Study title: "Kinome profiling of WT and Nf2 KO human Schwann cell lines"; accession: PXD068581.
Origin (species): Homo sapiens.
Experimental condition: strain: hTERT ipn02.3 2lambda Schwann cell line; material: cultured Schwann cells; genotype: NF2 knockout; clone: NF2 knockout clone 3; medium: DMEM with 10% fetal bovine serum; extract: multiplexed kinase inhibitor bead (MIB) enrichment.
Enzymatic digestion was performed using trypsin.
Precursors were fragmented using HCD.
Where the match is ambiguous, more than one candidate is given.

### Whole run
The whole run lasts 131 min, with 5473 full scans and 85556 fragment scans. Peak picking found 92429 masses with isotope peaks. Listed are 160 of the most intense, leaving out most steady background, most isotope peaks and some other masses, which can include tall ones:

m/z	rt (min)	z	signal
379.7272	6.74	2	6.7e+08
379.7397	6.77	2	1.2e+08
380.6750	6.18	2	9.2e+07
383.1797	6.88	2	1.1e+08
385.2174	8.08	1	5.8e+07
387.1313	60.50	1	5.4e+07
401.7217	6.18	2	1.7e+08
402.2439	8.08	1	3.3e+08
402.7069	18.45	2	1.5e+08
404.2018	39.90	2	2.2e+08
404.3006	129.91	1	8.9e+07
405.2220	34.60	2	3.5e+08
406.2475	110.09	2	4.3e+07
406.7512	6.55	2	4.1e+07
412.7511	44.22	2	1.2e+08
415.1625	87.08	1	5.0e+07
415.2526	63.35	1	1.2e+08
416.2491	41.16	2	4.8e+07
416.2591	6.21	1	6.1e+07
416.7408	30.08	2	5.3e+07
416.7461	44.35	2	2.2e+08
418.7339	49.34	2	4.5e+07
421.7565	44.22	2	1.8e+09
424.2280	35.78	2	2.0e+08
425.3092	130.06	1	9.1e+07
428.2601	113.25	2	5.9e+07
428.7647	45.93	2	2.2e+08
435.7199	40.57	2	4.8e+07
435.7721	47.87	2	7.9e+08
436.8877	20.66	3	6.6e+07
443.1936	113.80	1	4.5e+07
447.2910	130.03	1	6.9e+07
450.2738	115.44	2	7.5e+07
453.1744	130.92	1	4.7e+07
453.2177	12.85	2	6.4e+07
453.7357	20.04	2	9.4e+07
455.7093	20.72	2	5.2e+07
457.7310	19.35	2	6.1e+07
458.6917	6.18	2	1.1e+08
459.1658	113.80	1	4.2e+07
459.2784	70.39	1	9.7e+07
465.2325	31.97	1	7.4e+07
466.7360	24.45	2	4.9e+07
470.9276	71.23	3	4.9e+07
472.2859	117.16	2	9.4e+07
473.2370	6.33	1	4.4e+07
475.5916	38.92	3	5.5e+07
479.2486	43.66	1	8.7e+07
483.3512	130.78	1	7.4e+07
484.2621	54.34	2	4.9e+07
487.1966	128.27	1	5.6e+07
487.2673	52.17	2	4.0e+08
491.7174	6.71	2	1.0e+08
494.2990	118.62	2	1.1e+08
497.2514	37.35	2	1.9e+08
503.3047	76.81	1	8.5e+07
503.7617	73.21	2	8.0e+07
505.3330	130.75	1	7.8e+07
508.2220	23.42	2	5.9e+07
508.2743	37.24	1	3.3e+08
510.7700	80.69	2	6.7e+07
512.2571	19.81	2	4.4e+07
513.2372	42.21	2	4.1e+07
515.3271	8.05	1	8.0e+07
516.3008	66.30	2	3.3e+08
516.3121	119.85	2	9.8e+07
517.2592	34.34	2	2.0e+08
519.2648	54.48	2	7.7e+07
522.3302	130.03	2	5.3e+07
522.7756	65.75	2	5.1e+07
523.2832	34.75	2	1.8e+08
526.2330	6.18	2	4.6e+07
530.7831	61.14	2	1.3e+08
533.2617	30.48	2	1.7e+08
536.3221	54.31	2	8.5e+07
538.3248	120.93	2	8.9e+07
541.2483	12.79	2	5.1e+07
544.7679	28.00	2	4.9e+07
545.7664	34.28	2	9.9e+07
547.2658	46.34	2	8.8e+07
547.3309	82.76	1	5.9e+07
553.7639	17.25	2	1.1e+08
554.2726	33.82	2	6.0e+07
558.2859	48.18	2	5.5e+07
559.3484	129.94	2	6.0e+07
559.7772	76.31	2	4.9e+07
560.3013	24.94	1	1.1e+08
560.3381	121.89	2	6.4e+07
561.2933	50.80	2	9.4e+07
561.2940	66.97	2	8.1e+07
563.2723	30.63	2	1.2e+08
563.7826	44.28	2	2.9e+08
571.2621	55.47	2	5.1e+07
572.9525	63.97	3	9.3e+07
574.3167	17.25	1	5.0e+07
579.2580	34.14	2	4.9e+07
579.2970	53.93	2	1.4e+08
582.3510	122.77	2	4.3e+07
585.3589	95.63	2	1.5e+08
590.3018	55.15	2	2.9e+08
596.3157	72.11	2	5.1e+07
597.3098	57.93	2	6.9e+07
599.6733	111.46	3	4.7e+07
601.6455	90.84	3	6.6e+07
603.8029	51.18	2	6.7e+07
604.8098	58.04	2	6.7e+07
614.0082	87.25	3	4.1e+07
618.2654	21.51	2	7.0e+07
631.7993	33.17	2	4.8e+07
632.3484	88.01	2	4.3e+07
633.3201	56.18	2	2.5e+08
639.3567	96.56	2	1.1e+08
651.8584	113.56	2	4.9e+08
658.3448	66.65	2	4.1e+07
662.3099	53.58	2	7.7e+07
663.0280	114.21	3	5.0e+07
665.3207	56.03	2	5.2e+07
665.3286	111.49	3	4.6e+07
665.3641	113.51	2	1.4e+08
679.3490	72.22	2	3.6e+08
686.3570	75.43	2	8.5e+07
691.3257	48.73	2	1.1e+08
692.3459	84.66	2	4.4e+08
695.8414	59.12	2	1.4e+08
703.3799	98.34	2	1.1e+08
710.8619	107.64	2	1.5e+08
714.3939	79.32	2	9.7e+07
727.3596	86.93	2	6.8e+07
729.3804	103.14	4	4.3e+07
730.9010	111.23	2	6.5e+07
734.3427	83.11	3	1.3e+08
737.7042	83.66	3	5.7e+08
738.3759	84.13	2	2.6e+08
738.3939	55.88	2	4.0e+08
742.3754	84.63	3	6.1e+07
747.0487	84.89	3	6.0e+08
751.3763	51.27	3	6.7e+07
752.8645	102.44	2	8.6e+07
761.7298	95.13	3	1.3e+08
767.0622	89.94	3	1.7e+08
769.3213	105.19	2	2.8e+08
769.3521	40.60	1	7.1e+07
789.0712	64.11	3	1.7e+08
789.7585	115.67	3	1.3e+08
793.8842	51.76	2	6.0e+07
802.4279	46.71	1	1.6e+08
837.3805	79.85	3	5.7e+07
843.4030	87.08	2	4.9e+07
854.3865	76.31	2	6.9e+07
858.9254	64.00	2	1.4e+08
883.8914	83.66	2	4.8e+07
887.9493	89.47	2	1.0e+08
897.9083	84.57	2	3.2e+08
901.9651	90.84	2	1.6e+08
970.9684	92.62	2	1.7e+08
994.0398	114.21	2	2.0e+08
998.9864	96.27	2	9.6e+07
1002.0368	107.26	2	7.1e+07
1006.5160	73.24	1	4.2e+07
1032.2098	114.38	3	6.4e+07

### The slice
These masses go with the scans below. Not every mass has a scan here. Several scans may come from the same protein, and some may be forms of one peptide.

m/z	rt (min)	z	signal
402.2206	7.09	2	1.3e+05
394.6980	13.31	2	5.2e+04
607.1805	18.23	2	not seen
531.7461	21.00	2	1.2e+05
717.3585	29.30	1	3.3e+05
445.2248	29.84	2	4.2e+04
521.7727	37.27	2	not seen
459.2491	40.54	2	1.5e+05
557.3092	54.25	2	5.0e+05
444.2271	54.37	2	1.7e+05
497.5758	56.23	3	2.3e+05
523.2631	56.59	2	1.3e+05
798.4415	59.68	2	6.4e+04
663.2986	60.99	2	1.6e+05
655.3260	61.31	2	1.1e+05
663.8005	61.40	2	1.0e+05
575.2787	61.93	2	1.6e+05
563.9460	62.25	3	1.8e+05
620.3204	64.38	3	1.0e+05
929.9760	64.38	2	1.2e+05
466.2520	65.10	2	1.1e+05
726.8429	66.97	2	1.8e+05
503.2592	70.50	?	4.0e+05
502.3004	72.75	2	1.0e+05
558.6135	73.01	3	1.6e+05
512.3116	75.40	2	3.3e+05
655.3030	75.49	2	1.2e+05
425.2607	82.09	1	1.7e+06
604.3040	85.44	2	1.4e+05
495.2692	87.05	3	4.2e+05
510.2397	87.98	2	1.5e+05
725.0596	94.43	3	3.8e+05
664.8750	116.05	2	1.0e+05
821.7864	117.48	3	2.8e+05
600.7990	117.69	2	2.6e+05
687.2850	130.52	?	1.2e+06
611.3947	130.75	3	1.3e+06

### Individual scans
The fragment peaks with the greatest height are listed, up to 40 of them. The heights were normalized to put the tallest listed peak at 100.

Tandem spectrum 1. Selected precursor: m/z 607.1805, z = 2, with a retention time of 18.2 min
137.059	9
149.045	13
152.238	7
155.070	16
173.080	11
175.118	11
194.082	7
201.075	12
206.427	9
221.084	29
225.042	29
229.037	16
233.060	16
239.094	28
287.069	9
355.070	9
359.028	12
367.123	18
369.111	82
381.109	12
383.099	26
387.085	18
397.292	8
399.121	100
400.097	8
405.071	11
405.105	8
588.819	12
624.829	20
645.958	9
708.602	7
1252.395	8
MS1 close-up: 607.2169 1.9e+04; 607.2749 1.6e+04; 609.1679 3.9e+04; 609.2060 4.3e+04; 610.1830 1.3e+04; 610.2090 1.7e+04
Interpreted peaks: no assignments
Best match: no reliable match

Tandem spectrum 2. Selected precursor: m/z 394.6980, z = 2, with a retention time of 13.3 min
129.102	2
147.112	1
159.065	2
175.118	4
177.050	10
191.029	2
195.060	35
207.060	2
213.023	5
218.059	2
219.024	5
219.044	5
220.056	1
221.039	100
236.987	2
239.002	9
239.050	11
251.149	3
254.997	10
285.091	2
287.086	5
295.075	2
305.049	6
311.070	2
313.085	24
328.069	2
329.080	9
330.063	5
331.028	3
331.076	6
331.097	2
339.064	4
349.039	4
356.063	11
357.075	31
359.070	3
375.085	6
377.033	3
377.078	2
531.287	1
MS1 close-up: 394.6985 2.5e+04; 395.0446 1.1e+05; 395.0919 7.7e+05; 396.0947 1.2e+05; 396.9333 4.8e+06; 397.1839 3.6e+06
Interpreted peaks: y1 175.12 | y4 531.29
Best match: EGAENLR (90%)

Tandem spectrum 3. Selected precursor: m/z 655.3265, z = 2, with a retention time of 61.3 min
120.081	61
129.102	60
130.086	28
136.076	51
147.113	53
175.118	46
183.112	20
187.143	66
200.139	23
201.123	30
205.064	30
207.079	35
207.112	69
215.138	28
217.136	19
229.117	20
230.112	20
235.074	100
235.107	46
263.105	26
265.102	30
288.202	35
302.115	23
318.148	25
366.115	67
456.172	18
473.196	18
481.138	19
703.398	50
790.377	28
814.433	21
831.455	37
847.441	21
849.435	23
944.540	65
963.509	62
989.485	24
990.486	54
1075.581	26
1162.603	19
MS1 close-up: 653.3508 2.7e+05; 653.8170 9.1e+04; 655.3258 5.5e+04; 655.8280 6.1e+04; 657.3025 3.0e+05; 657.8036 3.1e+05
Interpreted peaks: y1-H2O 129.10 | y1-NH3 130.09 | y1 147.11 | a2 207.08 | b2 235.07 | b3-CH4SO 302.12 | b3 366.12 | int(QTQD) 473.20 | y6 703.40 | y7-NH3 814.43 | y7 831.46 | y8 944.54 | y9 1075.58 | y10 1162.60
Best match: M(ox)SMLQTQDLVK (99%)

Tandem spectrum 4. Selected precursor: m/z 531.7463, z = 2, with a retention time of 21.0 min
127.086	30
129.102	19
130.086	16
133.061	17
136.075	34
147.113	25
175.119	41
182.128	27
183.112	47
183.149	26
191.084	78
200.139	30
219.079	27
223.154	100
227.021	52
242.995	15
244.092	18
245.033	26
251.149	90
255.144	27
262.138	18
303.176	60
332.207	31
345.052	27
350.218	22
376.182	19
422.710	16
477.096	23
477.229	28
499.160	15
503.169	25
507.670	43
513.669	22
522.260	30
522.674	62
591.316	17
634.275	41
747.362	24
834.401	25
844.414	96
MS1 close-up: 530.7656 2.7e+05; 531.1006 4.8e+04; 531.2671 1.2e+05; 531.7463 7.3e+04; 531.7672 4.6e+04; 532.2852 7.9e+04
Interpreted peaks: y1 175.12 | a2 191.08 | b2 219.08 | y2 303.18 | y7^2+ 422.71 | y5 634.28 | y6 747.36 | y7 844.41
Best match: M(ox)APLSEDQR (99%)

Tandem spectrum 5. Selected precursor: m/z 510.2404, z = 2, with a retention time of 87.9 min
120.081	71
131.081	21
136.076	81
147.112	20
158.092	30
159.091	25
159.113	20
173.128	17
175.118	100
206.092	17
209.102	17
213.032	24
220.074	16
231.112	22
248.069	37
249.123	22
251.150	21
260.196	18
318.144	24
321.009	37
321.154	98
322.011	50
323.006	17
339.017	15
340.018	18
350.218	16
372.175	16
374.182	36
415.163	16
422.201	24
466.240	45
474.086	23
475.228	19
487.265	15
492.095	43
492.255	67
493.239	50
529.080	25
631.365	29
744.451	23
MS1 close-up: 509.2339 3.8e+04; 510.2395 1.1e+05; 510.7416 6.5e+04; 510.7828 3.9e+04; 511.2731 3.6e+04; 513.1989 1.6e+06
Interpreted peaks: imm(F) 120.08 | imm(W) 159.09 | a2 220.07 | b2 248.07 | y3 374.18 | y4 487.27
Best match: SC(cam)WVLHAF (50%); other (50%)

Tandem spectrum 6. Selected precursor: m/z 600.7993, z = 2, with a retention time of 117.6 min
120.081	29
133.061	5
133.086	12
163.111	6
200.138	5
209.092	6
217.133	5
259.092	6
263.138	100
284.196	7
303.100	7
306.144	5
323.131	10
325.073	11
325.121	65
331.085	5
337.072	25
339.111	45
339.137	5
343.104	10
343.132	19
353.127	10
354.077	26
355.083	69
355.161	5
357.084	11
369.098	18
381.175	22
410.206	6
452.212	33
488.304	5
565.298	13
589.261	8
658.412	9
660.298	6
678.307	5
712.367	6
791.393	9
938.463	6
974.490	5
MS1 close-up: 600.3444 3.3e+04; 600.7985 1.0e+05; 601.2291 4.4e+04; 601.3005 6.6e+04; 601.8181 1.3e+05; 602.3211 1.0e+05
Interpreted peaks: imm(F) 120.08 | b2-H2O 209.09 | y2 263.14 | b3-H2O 306.14 | int(PGEA) 355.16 | int(PPGE) 381.18 | y3 410.21 | int(PPGEA) 452.21 | int(PPGEAI) 565.30 | b6-H2O 589.26 | b7-H2O 660.30 | b7 678.31 | b8 791.39 | b9 938.46 | y9 974.49
Best match: EPPPGEAIFPF (85%); other (15%)

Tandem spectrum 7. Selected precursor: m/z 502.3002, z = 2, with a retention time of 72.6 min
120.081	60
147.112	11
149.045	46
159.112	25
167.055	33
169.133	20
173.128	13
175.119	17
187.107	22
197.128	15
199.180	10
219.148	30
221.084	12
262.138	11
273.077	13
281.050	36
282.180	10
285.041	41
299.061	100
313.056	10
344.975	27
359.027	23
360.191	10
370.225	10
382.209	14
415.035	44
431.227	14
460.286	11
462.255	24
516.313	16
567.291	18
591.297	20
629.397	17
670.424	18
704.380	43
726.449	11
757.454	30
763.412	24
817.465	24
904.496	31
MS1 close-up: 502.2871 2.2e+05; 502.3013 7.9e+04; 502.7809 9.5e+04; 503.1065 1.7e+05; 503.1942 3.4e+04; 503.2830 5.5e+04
Interpreted peaks: imm(F) 120.08 | y1 175.12 | a2 219.15 | y6-H2O^2+ 370.23 | y4 516.31 | y5 629.40 | y6 757.45
Best match: FVQLVLER (80%); other (20%)

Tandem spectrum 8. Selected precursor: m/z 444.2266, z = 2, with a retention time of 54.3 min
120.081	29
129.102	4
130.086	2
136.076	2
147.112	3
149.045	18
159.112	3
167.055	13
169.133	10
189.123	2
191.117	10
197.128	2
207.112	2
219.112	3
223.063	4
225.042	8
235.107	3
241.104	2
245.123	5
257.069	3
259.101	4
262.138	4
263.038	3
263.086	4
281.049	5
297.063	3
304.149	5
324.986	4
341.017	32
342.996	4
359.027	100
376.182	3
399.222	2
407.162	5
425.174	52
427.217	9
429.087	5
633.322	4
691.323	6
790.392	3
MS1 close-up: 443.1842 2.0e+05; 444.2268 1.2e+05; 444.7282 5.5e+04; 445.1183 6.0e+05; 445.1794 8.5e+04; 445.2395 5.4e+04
Interpreted peaks: y1-H2O 129.10 | y1-NH3 130.09 | y1 147.11 | a2 169.13 | b2 197.13 | y2 262.14 | y3 376.18 | y6 691.32 | y7 790.39
Best match: PVSDINDK (80%); other (20%)

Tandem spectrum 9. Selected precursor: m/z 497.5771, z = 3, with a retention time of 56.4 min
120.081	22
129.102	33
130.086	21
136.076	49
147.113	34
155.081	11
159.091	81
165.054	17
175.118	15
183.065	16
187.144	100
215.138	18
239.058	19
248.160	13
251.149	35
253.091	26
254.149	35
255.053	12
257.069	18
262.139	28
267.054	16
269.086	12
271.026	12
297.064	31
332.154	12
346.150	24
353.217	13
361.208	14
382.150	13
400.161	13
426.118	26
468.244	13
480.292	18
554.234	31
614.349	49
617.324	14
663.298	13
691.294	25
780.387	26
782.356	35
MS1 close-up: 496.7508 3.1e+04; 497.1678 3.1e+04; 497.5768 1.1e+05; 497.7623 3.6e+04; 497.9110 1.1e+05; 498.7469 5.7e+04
Interpreted peaks: imm(F) 120.08 | y1-H2O 129.10 | y1-NH3 130.09 | y1 147.11 | imm(W) 159.09 | b2 253.09 | int(PGV) 254.15 | y2 262.14 | b6^2+ 346.15 | int(PGVV) 353.22 | y3 361.21 | b3-H2O 382.15 | b3 400.16 | int(PGVVD) 468.24 | b5 554.23 | y6 614.35 | a6 663.30 | b6 691.29
Best match: HDFPGHWPGVVDK (99%)

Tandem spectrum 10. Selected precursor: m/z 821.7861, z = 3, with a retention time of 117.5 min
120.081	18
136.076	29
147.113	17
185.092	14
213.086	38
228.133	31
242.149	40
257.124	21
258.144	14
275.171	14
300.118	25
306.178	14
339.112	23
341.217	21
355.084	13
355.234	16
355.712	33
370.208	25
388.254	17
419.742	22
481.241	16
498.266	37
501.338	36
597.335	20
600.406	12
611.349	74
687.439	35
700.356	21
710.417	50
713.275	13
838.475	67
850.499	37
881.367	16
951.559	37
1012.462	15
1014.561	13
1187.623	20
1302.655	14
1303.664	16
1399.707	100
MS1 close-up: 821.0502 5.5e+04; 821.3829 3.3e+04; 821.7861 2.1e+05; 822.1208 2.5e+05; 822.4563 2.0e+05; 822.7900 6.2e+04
Interpreted peaks: imm(Y) 136.08 | y1 147.11 | int(PD-CO) 185.09 | int(PD) 213.09 | int(VQ) 228.13 | b2 242.15 | int(QQ) 257.12 | y2-NH3 258.14 | y2 275.17 | int(PDS) 300.12 | int(QIV) 341.22 | int(QLL) 355.23 | b3 370.21 | y3 388.25 | b4-NH3 481.24 | b4 498.27 | y4 501.34 | y5 600.41 | b5 611.35 | y6 687.44 | y12^2+ 700.36 | b6 710.42 | int(PDSSYY) 713.28 | b7 838.48 | y7 850.50 | b8 951.56 | y10 1187.62 | y11 1302.66 | y11 13C 1303.66 | y12 1399.71
Best match: IQQQIVQLLPDSSYYSVLLQK (99%)

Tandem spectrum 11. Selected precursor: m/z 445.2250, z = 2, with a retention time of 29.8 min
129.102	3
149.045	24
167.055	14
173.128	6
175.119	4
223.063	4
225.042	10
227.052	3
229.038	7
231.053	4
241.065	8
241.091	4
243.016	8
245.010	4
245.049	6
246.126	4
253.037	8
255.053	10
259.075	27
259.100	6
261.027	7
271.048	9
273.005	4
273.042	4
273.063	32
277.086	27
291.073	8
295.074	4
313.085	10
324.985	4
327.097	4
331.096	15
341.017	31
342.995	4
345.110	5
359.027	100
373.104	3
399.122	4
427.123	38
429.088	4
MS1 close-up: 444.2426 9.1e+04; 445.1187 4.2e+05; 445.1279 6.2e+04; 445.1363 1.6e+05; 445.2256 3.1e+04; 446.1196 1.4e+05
Interpreted peaks: y1-H2O 129.10 | a2 246.13
Best match: C(cam)LESPVGK (60%); other (40%)

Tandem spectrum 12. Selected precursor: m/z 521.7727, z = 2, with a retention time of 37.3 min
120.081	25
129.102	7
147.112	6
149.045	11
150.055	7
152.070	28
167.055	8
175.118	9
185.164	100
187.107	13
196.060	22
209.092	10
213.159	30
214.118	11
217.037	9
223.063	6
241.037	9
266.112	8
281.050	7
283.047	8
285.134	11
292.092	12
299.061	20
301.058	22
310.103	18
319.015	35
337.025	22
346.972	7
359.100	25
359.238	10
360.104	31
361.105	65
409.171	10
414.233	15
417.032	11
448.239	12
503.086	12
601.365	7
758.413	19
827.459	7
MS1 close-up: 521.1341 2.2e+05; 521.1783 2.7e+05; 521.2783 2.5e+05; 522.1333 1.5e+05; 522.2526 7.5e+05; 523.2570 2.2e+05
Interpreted peaks: imm(F) 120.08 | y1 175.12 | b2 285.13 | y7^2+ 448.24 | y6 758.41
Best match: FHNELNLR (90%)

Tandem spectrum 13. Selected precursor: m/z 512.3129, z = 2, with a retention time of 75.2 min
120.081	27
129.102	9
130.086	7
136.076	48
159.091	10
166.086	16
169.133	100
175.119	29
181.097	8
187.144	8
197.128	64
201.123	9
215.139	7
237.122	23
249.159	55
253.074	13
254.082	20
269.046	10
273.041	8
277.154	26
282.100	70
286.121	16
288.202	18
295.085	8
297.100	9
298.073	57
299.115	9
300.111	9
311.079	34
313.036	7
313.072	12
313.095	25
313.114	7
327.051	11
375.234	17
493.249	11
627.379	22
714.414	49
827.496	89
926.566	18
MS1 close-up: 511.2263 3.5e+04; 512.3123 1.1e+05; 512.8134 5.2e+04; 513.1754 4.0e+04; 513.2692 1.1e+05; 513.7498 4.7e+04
Interpreted peaks: a2 169.13 | y1 175.12 | b2 197.13 | y2 288.20 | y5 627.38 | y6 714.41 | y7 827.50 | y8 926.57
Best match: PVISPLELR (99%)

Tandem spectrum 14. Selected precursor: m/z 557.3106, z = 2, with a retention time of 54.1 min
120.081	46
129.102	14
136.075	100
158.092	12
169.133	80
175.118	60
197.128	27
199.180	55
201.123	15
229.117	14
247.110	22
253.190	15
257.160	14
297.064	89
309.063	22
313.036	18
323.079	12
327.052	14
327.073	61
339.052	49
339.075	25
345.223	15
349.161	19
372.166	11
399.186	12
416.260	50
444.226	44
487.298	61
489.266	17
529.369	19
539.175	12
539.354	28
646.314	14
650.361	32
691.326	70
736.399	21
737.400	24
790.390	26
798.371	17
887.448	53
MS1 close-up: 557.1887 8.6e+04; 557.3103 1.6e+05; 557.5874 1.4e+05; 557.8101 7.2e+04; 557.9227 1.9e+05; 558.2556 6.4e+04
Interpreted peaks: y1-H2O 129.10 | a2 199.18 | int(PVSD) 399.19 | y8^2+ 444.23 | y4 489.27 | y6 691.33 | y7 790.39 | y8 887.45
Best match: LIPVSDINDK (90%)

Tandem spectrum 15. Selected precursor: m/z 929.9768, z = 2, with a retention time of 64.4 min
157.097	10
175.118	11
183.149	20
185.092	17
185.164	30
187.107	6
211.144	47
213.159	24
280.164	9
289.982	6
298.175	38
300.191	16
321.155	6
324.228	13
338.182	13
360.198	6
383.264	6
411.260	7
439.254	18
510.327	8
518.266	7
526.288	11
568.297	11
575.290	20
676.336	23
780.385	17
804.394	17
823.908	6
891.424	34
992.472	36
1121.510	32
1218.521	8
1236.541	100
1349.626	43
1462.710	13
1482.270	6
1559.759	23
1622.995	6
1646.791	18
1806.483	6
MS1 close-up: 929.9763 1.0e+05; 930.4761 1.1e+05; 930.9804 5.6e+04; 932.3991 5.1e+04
Interpreted peaks: int(SP-CO) 157.10 | y1 175.12 | int(PL-CO) 183.15 | int(SP) 185.09 | a2 185.16 | int(VS) 187.11 | int(PL) 211.14 | b2 213.16 | int(SPL-H2O) 280.16 | int(SPL) 298.18 | b3 300.19 | int(PLI) 324.23 | y3 360.20 | int(SPLI) 411.26 | int(PLID) 439.25 | b5 510.33 | y5 518.27 | int(PLIDE) 568.30 | y6 575.29 | y7 676.34 | y15^2+ 780.39 | y8 804.39 | y9 891.42 | y10 992.47 | y11 1121.51 | y12-H2O 1218.52 | y12 1236.54 | y13 1349.63 | y14 1462.71 | y15 1559.76 | y16 1646.79
Best match: IVSPLIDETSQTGGTGQR (99%)

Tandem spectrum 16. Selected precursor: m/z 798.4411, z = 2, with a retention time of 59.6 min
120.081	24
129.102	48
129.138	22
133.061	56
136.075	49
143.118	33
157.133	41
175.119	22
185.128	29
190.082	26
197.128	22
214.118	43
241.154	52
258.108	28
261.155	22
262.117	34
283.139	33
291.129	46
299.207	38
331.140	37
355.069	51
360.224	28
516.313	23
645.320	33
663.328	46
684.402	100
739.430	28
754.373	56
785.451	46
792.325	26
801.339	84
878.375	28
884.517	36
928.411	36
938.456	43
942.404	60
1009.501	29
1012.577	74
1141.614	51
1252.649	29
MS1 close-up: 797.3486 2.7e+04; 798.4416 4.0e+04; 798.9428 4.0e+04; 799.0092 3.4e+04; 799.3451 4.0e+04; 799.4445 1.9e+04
Interpreted peaks: a2 129.10 | b3 214.12 | int(EGA) 258.11 | y2 261.16 | y3 360.22 | y5 516.31 | y7 684.40 | y8 785.45 | y9 884.52 | y11 1012.58 | y12 1141.61 | y13-NH3 1252.65
Best match: VGGIQEGAVTPAGVVNK (99%)

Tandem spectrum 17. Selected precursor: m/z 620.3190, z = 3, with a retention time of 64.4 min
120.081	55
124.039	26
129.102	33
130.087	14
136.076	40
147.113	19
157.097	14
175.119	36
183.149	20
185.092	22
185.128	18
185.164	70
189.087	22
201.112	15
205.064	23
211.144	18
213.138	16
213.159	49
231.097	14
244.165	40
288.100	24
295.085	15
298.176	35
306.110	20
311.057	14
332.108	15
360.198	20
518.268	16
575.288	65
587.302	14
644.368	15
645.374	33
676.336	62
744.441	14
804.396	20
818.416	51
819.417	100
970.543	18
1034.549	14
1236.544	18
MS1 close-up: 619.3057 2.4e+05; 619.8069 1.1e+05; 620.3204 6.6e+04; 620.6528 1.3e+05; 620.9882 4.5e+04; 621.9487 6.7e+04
Same neutral mass as scan 15, in a different charge state and at about the same time. The peaks in common include that scan's b2, y1, y3, y5, y6, y7, y8 and y12.
Interpreted peaks: y1 175.12 | a2 185.16 | b2 213.16 | int(SPL) 298.18 | y3 360.20 | y5 518.27 | y6 575.29 | y7 676.34 | y8 804.40 | y12 1236.54
Best match: IVSPLIDETSQTGGTGQR (90%)

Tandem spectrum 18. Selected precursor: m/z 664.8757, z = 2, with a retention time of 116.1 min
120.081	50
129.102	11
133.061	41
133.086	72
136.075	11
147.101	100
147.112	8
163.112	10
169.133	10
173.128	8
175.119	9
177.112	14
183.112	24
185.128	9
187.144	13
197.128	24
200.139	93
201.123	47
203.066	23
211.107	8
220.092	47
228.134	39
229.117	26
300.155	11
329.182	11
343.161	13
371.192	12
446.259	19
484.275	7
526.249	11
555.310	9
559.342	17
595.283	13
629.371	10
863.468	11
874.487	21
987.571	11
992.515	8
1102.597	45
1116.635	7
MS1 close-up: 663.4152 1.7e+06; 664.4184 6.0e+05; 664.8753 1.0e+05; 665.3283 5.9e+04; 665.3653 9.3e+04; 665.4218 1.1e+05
Interpreted peaks: y1 133.06 | a2 201.12 | y2-NH3 203.07 | b2-H2O 211.11 | y2 220.09 | b2 229.12 | b3 300.16 | int(LQS) 329.18 | b4 371.19 | y4 446.26 | b5 484.28 | b6 555.31
Best match: VEAALALQSLISN (99%)

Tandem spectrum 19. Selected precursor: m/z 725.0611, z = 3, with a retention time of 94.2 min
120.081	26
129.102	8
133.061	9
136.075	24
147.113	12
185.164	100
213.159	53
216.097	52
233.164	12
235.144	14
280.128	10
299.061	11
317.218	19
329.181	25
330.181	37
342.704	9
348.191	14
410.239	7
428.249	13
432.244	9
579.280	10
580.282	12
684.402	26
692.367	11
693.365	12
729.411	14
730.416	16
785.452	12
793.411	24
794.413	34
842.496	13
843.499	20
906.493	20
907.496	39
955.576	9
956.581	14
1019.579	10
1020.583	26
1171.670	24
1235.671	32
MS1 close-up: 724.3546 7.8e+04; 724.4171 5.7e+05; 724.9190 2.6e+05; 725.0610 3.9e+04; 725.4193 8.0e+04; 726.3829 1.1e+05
Interpreted peaks: imm(F) 120.08 | y1-H2O 129.10 | imm(Y) 136.08 | y1 147.11 | a2 233.16 | y7^2+ 342.70 | y7 684.40 | y8 785.45
Best match: FLPGYVGGIQEGAVTPAGVVNK (60%); other (40%)

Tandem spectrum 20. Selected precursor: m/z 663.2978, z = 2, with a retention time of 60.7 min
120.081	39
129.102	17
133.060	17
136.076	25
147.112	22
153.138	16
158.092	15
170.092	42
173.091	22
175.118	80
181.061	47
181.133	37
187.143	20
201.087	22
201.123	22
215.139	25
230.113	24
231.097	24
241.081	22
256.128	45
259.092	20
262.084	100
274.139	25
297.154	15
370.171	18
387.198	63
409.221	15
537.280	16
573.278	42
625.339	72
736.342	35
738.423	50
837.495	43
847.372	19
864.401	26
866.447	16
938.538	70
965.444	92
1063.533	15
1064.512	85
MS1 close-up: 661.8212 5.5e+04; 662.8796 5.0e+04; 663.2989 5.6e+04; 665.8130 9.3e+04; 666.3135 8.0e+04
Interpreted peaks: imm(Y) 136.08 | y1-NH3 158.09 | y1 175.12 | int(VT) 201.12 | int(TQ) 230.11 | b2 262.08 | b3-CH4SO 297.15 | y3-NH3 370.17 | y3 387.20 | y4 573.28 | y5 736.34 | y6-NH3 847.37 | y6 864.40 | y7 965.44 | y8 1064.51
Best match: NM(ox)VTQYWPDR (99%)

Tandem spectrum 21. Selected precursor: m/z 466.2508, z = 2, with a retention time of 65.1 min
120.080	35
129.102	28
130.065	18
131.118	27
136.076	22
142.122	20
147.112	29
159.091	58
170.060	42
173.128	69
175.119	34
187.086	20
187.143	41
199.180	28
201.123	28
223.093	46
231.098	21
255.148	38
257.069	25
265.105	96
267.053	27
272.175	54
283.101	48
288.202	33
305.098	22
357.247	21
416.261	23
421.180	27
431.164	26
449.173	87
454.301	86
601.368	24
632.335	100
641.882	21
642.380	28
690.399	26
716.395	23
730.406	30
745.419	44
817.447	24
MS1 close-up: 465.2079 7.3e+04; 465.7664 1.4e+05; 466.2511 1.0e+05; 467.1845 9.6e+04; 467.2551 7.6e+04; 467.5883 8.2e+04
Interpreted peaks: imm(W) 159.09 | y1 175.12 | a2 272.18 | y2 288.20 | y3 416.26 | y5 632.34 | y6 745.42
Best match: WITDQLR (99%)
Likely also present: LTDFPPIK (2+, m/z 465.77): y1 147.11 | y3 357.25 | y4 454.30 | y5 601.37 | y6 716.40 | y7 817.45

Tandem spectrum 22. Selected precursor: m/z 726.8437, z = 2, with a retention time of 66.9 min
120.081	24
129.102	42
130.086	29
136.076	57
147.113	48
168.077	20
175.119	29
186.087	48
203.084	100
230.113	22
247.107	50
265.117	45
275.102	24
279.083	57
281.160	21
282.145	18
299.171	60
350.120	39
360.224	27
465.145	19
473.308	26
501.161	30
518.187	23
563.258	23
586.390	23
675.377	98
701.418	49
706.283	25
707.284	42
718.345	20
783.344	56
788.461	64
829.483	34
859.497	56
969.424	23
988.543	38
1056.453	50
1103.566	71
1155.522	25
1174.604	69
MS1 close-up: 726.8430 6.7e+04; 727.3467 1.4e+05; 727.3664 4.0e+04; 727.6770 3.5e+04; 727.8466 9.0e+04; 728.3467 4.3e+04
Interpreted peaks: y1 175.12 | b2 279.08 | b3 350.12 | b4 465.15 | y7 675.38 | y8 788.46 | y9 859.50 | y10 988.54 | y11 1103.57 | y12 1174.60
Best match: M(ox)MADEALGSGLVSR (55%); MM(ox)ADEALGSGLVSR (45%)
The peaks do not settle the modification site.

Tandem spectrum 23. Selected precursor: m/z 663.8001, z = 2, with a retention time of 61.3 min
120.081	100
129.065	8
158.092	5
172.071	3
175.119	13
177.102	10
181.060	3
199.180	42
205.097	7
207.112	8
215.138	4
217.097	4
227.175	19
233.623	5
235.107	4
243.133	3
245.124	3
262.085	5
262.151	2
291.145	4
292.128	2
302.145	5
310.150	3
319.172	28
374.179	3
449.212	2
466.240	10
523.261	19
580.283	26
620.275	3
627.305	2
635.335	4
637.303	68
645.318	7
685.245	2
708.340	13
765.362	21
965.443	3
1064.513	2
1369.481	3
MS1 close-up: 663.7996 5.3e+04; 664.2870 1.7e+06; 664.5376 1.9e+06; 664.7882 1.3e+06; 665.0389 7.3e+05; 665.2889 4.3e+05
Interpreted peaks: no assignments
Best match: not identified

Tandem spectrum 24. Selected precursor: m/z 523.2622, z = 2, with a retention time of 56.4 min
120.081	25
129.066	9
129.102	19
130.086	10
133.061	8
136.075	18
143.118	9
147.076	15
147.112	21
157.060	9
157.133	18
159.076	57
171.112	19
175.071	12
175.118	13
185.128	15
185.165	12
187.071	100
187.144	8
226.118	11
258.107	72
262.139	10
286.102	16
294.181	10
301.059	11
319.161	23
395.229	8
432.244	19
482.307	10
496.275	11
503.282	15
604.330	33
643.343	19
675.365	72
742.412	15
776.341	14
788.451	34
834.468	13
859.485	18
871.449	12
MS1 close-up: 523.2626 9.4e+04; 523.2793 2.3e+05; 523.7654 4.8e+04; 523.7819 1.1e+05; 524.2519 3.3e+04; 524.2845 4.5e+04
Interpreted peaks: imm(F) 120.08 | y1-H2O 129.10 | y1-NH3 130.09 | a2 147.08 | y1 147.11 | b2-H2O 157.06 | b2 175.07 | b3-H2O 286.10 | y2 294.18 | y3 395.23 | y4 496.28 | y5 643.34 | y6 742.41 | y7 871.45
Best match: SSEVFTTFK (99%)
Likely also present: DAALATALGDK (2+, m/z 523.28): b2 187.07 | b3 258.11 | y2 262.14 | y3 319.16 | y4 432.24 | y5 503.28 | y6 604.33 | y7 675.37 | y8 788.45 | y9 859.49

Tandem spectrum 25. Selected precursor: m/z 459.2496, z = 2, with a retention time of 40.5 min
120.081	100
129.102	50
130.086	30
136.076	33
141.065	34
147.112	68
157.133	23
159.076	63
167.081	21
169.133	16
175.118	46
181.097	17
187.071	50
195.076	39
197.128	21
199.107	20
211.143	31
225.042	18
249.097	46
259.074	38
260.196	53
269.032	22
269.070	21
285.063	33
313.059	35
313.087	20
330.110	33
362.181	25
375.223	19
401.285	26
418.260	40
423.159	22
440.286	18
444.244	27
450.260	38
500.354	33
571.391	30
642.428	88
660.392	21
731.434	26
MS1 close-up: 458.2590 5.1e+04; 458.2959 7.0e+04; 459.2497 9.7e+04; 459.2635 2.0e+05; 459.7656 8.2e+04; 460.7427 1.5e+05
Interpreted peaks: y1-H2O 129.10 | y1-NH3 130.09 | y1 147.11 | a2 159.08 | b2 187.07 | y2 260.20 | y3 375.22 | y6 660.39 | y7 731.43
Best match: GEASVVDLK (99%)
Likely also present: QM(ox)AAVLLR (2+, m/z 459.26): y1 175.12 | y3 401.29 | y4 500.35 | y5 571.39 | y6 642.43

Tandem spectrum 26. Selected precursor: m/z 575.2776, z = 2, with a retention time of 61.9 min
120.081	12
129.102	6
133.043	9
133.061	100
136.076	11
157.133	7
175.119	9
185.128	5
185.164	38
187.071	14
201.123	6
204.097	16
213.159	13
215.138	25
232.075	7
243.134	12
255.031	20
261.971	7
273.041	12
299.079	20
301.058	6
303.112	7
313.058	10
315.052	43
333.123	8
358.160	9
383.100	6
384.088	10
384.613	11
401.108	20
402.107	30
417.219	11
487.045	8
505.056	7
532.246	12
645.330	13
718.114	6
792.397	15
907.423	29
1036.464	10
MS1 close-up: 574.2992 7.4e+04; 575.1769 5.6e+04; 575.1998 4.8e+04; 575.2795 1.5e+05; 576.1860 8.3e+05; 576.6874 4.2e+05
Interpreted peaks: imm(F) 120.08 | y1 175.12 | a2 215.14 | b2 243.13 | b3 358.16 | y3 417.22 | y4 532.25 | y5 645.33 | y6 792.40 | y7 907.42 | y8 1036.46
Best match: LEDFLDNQR (99%)

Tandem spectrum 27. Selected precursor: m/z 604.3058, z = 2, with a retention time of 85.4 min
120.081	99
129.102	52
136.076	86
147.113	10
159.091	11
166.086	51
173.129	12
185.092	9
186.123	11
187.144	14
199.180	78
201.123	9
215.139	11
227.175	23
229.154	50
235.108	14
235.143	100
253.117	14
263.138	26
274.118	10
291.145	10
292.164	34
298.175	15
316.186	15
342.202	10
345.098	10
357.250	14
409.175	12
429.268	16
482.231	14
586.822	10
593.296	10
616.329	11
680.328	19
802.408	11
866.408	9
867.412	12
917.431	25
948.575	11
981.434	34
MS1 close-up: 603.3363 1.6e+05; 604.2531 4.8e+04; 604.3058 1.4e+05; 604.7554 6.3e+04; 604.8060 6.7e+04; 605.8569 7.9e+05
Interpreted peaks: y1-H2O 129.10 | y1 147.11 | imm(W) 159.09 | a2 199.18 | b2 227.18 | b3 342.20 | y3 409.18 | y5 593.30 | y6-CH4SO 616.33 | y6 680.33 | y7-CH4SO 802.41 | y7 866.41 | y8-CH4SO 917.43 | y8 981.43
Best match: LIDWSALM(ox)DK (99%)

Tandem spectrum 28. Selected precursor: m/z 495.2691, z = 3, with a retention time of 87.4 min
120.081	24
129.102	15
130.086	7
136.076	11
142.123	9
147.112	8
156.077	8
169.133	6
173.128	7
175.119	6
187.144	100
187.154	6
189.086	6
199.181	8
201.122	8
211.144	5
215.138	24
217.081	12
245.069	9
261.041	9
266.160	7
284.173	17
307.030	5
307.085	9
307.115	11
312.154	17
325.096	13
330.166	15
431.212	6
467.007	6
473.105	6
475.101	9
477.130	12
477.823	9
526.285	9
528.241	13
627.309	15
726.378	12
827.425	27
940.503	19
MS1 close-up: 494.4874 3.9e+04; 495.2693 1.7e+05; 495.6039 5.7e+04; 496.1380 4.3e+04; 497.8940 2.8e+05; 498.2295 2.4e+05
Interpreted peaks: y1-H2O 129.10 | y1-NH3 130.09 | y1 147.11 | int(TV-CO) 173.13 | a2 187.14 | int(DT-CO) 189.09 | int(TV) 201.12 | b2 215.14 | int(DT) 217.08 | y2-H2O 266.16 | y2 284.17 | b3-H2O 312.15 | b3 330.17 | b4 431.21 | b5-H2O 526.29 | y4 528.24 | y5 627.31 | y6 726.38 | y7 827.43 | y8 940.50
Best match: TIDTILTVVEDHK (99%)

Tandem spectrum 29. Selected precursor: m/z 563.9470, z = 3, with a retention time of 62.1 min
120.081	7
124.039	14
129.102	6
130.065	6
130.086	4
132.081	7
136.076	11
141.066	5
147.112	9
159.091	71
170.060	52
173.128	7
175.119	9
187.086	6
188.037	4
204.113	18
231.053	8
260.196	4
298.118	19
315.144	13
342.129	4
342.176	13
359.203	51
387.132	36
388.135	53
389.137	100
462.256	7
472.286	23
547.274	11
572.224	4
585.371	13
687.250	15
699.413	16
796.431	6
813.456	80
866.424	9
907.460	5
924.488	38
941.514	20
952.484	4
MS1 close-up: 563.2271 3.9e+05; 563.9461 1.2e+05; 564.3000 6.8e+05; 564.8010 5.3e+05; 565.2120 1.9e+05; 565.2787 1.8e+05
Interpreted peaks: imm(F) 120.08 | y1-H2O 129.10 | y1-NH3 130.09 | b2-CH4SO 141.07 | y1 147.11 | y2 260.20 | y7 866.42
Best match: GM(ox)GLVNHVFTEDNLK (60%); other (40%)
Likely also present: WQNNLLPSR (2+, m/z 564.30): y1 175.12 | b2 315.14 | y3 359.20 | y4 472.29 | y5 585.37 | y6 699.41 | y7 813.46 | y8 941.51

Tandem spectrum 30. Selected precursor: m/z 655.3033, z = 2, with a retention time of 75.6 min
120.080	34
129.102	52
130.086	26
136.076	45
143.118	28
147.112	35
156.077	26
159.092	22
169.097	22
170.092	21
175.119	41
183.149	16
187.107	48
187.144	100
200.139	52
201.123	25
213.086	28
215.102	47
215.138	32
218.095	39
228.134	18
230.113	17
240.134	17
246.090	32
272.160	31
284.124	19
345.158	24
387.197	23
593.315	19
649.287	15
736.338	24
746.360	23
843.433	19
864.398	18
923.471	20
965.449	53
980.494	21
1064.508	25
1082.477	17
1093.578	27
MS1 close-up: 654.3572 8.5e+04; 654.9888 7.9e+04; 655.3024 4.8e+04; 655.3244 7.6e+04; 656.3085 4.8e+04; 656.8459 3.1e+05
Compared with scan 20, the neutral mass is about 15.99 Da lighter. Recurring here: that scan's y1, y3, y5, y6, y7 and y8. Moved by the same mass: scan 20's b2 to 246.09.
Interpreted peaks: imm(Y) 136.08 | imm(W) 159.09 | y1 175.12 | a2 218.10 | b2 246.09 | b3 345.16 | y3 387.20 | y5 736.34 | y6 864.40 | y7 965.45 | y8 1064.51
Best match: NMVTQYWPDR (99%)

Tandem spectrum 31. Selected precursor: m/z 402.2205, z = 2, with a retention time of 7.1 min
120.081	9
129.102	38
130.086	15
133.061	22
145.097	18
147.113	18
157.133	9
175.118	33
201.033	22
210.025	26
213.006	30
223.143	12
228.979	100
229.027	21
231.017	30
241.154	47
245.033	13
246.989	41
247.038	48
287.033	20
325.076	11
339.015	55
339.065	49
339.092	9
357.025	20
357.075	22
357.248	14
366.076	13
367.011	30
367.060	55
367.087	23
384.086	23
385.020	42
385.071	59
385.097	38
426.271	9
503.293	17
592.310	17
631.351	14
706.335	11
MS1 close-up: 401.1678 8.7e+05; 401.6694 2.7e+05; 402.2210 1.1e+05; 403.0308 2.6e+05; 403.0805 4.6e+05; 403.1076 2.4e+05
Interpreted peaks: a2 145.10 | y1 175.12 | y5 503.29 | y6 631.35
Best match: TAQSGALR (65%); other (35%)

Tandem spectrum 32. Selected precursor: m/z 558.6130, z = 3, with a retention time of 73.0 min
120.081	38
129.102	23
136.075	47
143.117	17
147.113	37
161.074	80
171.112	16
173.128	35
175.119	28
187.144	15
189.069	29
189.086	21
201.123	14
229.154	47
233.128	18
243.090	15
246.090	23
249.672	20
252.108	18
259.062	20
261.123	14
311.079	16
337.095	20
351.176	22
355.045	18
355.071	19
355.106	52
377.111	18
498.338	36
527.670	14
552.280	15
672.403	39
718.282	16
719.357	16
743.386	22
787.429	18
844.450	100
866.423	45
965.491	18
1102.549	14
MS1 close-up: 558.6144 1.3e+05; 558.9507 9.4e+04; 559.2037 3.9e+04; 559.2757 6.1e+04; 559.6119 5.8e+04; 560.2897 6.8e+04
Interpreted peaks: imm(F) 120.08 | y1-H2O 129.10 | y1 147.11 | a2 161.07 | b2 189.07 | b3 246.09 | y6-H2O^2+ 351.18 | y6 719.36 | y13^2+ 743.39 | y7 866.42 | y8 965.49 | y9 1102.55
Best match: GMGLVNHVFTEDNLK (99%)
Likely also present: SEC(cam)LNNIGDSSPLIR (3+, m/z 558.94): y1 175.12 | b3 377.11 | y4 498.34 | y6 672.40 | b6 718.28 | y7 787.43 | y8 844.45

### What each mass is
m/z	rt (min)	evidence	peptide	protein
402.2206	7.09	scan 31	TAQSGALR (uncertain)	TXLNA, if the peptide is right
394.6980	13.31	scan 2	EGAENLR	PKN2 (or a close relative)
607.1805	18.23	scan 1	unknown	-
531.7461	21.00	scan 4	M(ox)APLSEDQR	IPO8
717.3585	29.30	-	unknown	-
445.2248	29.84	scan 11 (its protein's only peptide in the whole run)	C(cam)LESPVGK (uncertain)	CSNK1A1, if the peptide is right (rests on one peptide)
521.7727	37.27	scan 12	FHNELNLR	IPO8
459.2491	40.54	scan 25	GEASVVDLK	PDE1C
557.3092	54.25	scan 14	LIPVSDINDK	PPAT
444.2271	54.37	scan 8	PVSDINDK (uncertain)	PPAT, if the peptide is right
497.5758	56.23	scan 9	HDFPGHWPGVVDK	IPO8
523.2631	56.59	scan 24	SSEVFTTFK	TXLNA
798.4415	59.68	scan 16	VGGIQEGAVTPAGVVNK	DHCR7
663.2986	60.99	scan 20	NM(ox)VTQYWPDR	IPO8
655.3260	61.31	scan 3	M(ox)SMLQTQDLVK	ECH1
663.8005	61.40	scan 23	unknown	-
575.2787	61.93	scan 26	LEDFLDNQR	PKN2
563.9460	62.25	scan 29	GM(ox)GLVNHVFTEDNLK (uncertain)	PPAT, if the peptide is right
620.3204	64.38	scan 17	IVSPLIDETSQTGGTGQR	PDE1C
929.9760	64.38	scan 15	IVSPLIDETSQTGGTGQR	PDE1C
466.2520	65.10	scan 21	WITDQLR	ATG14
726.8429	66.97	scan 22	M(ox)MADEALGSGLVSR (site uncertain)	ECH1
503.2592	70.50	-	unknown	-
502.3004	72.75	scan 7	FVQLVLER (uncertain)	IPO8, if the peptide is right
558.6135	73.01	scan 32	GMGLVNHVFTEDNLK	PPAT
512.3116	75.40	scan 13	PVISPLELR	PKN2
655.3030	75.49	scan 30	NMVTQYWPDR	IPO8
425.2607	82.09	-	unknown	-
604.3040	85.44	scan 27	LIDWSALM(ox)DK	PKN2
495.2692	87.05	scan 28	TIDTILTVVEDHK	IPO8
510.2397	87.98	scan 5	SC(cam)WVLHAF (uncertain)	IPO8, if the peptide is right
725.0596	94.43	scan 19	FLPGYVGGIQEGAVTPAGVVNK (uncertain)	DHCR7, if the peptide is right
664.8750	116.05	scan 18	VEAALALQSLISN	IPO8
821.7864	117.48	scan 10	IQQQIVQLLPDSSYYSVLLQK	IPO8
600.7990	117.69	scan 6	EPPPGEAIFPF	IPO8
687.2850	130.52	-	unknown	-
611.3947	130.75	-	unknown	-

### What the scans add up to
- Scans 2, 13, 26 and 27: 4 peptides of Serine/threonine-protein kinase N2 (PKN2, Q16513). These scans cover residues 64-70, 210-218, 451-459 and 918-927 of its 984 residues. 1 of the peptides could also come from a close relative.
- Scans 3 and 22: 2 peptides of Delta(3,5)-Delta(2,4)-dienoyl-CoA isomerase, mitochondrial (ECH1, Q13011). These scans cover residues 232-245 and 299-309 of its 328 residues.
- Scans 4, 6, 9, 10, 12, 18, 20, 28 and 30: 8 peptides of Importin-8 (IPO8, O15397). These scans cover residues 62-82, 121-133, 182-202, 489-496, 516-528, 614-626 and 980-988 of its 1037 residues. Scans 5 and 7 may belong here too.
- Scans 14 and 32: 2 peptides of Amidophosphoribosyltransferase (PPAT, Q06203). These scans cover residues 66-80 and 211-220 of its 517 residues. Scans 8 and 29 may belong here too.
- Scans 15, 17 and 25: 2 peptides of Dual specificity calcium/calmodulin-dependent 3',5'-cyclic nucleotide phosphodiesterase 1C (PDE1C, Q14123). These scans cover residues 54-62 and 449-466 of its 709 residues.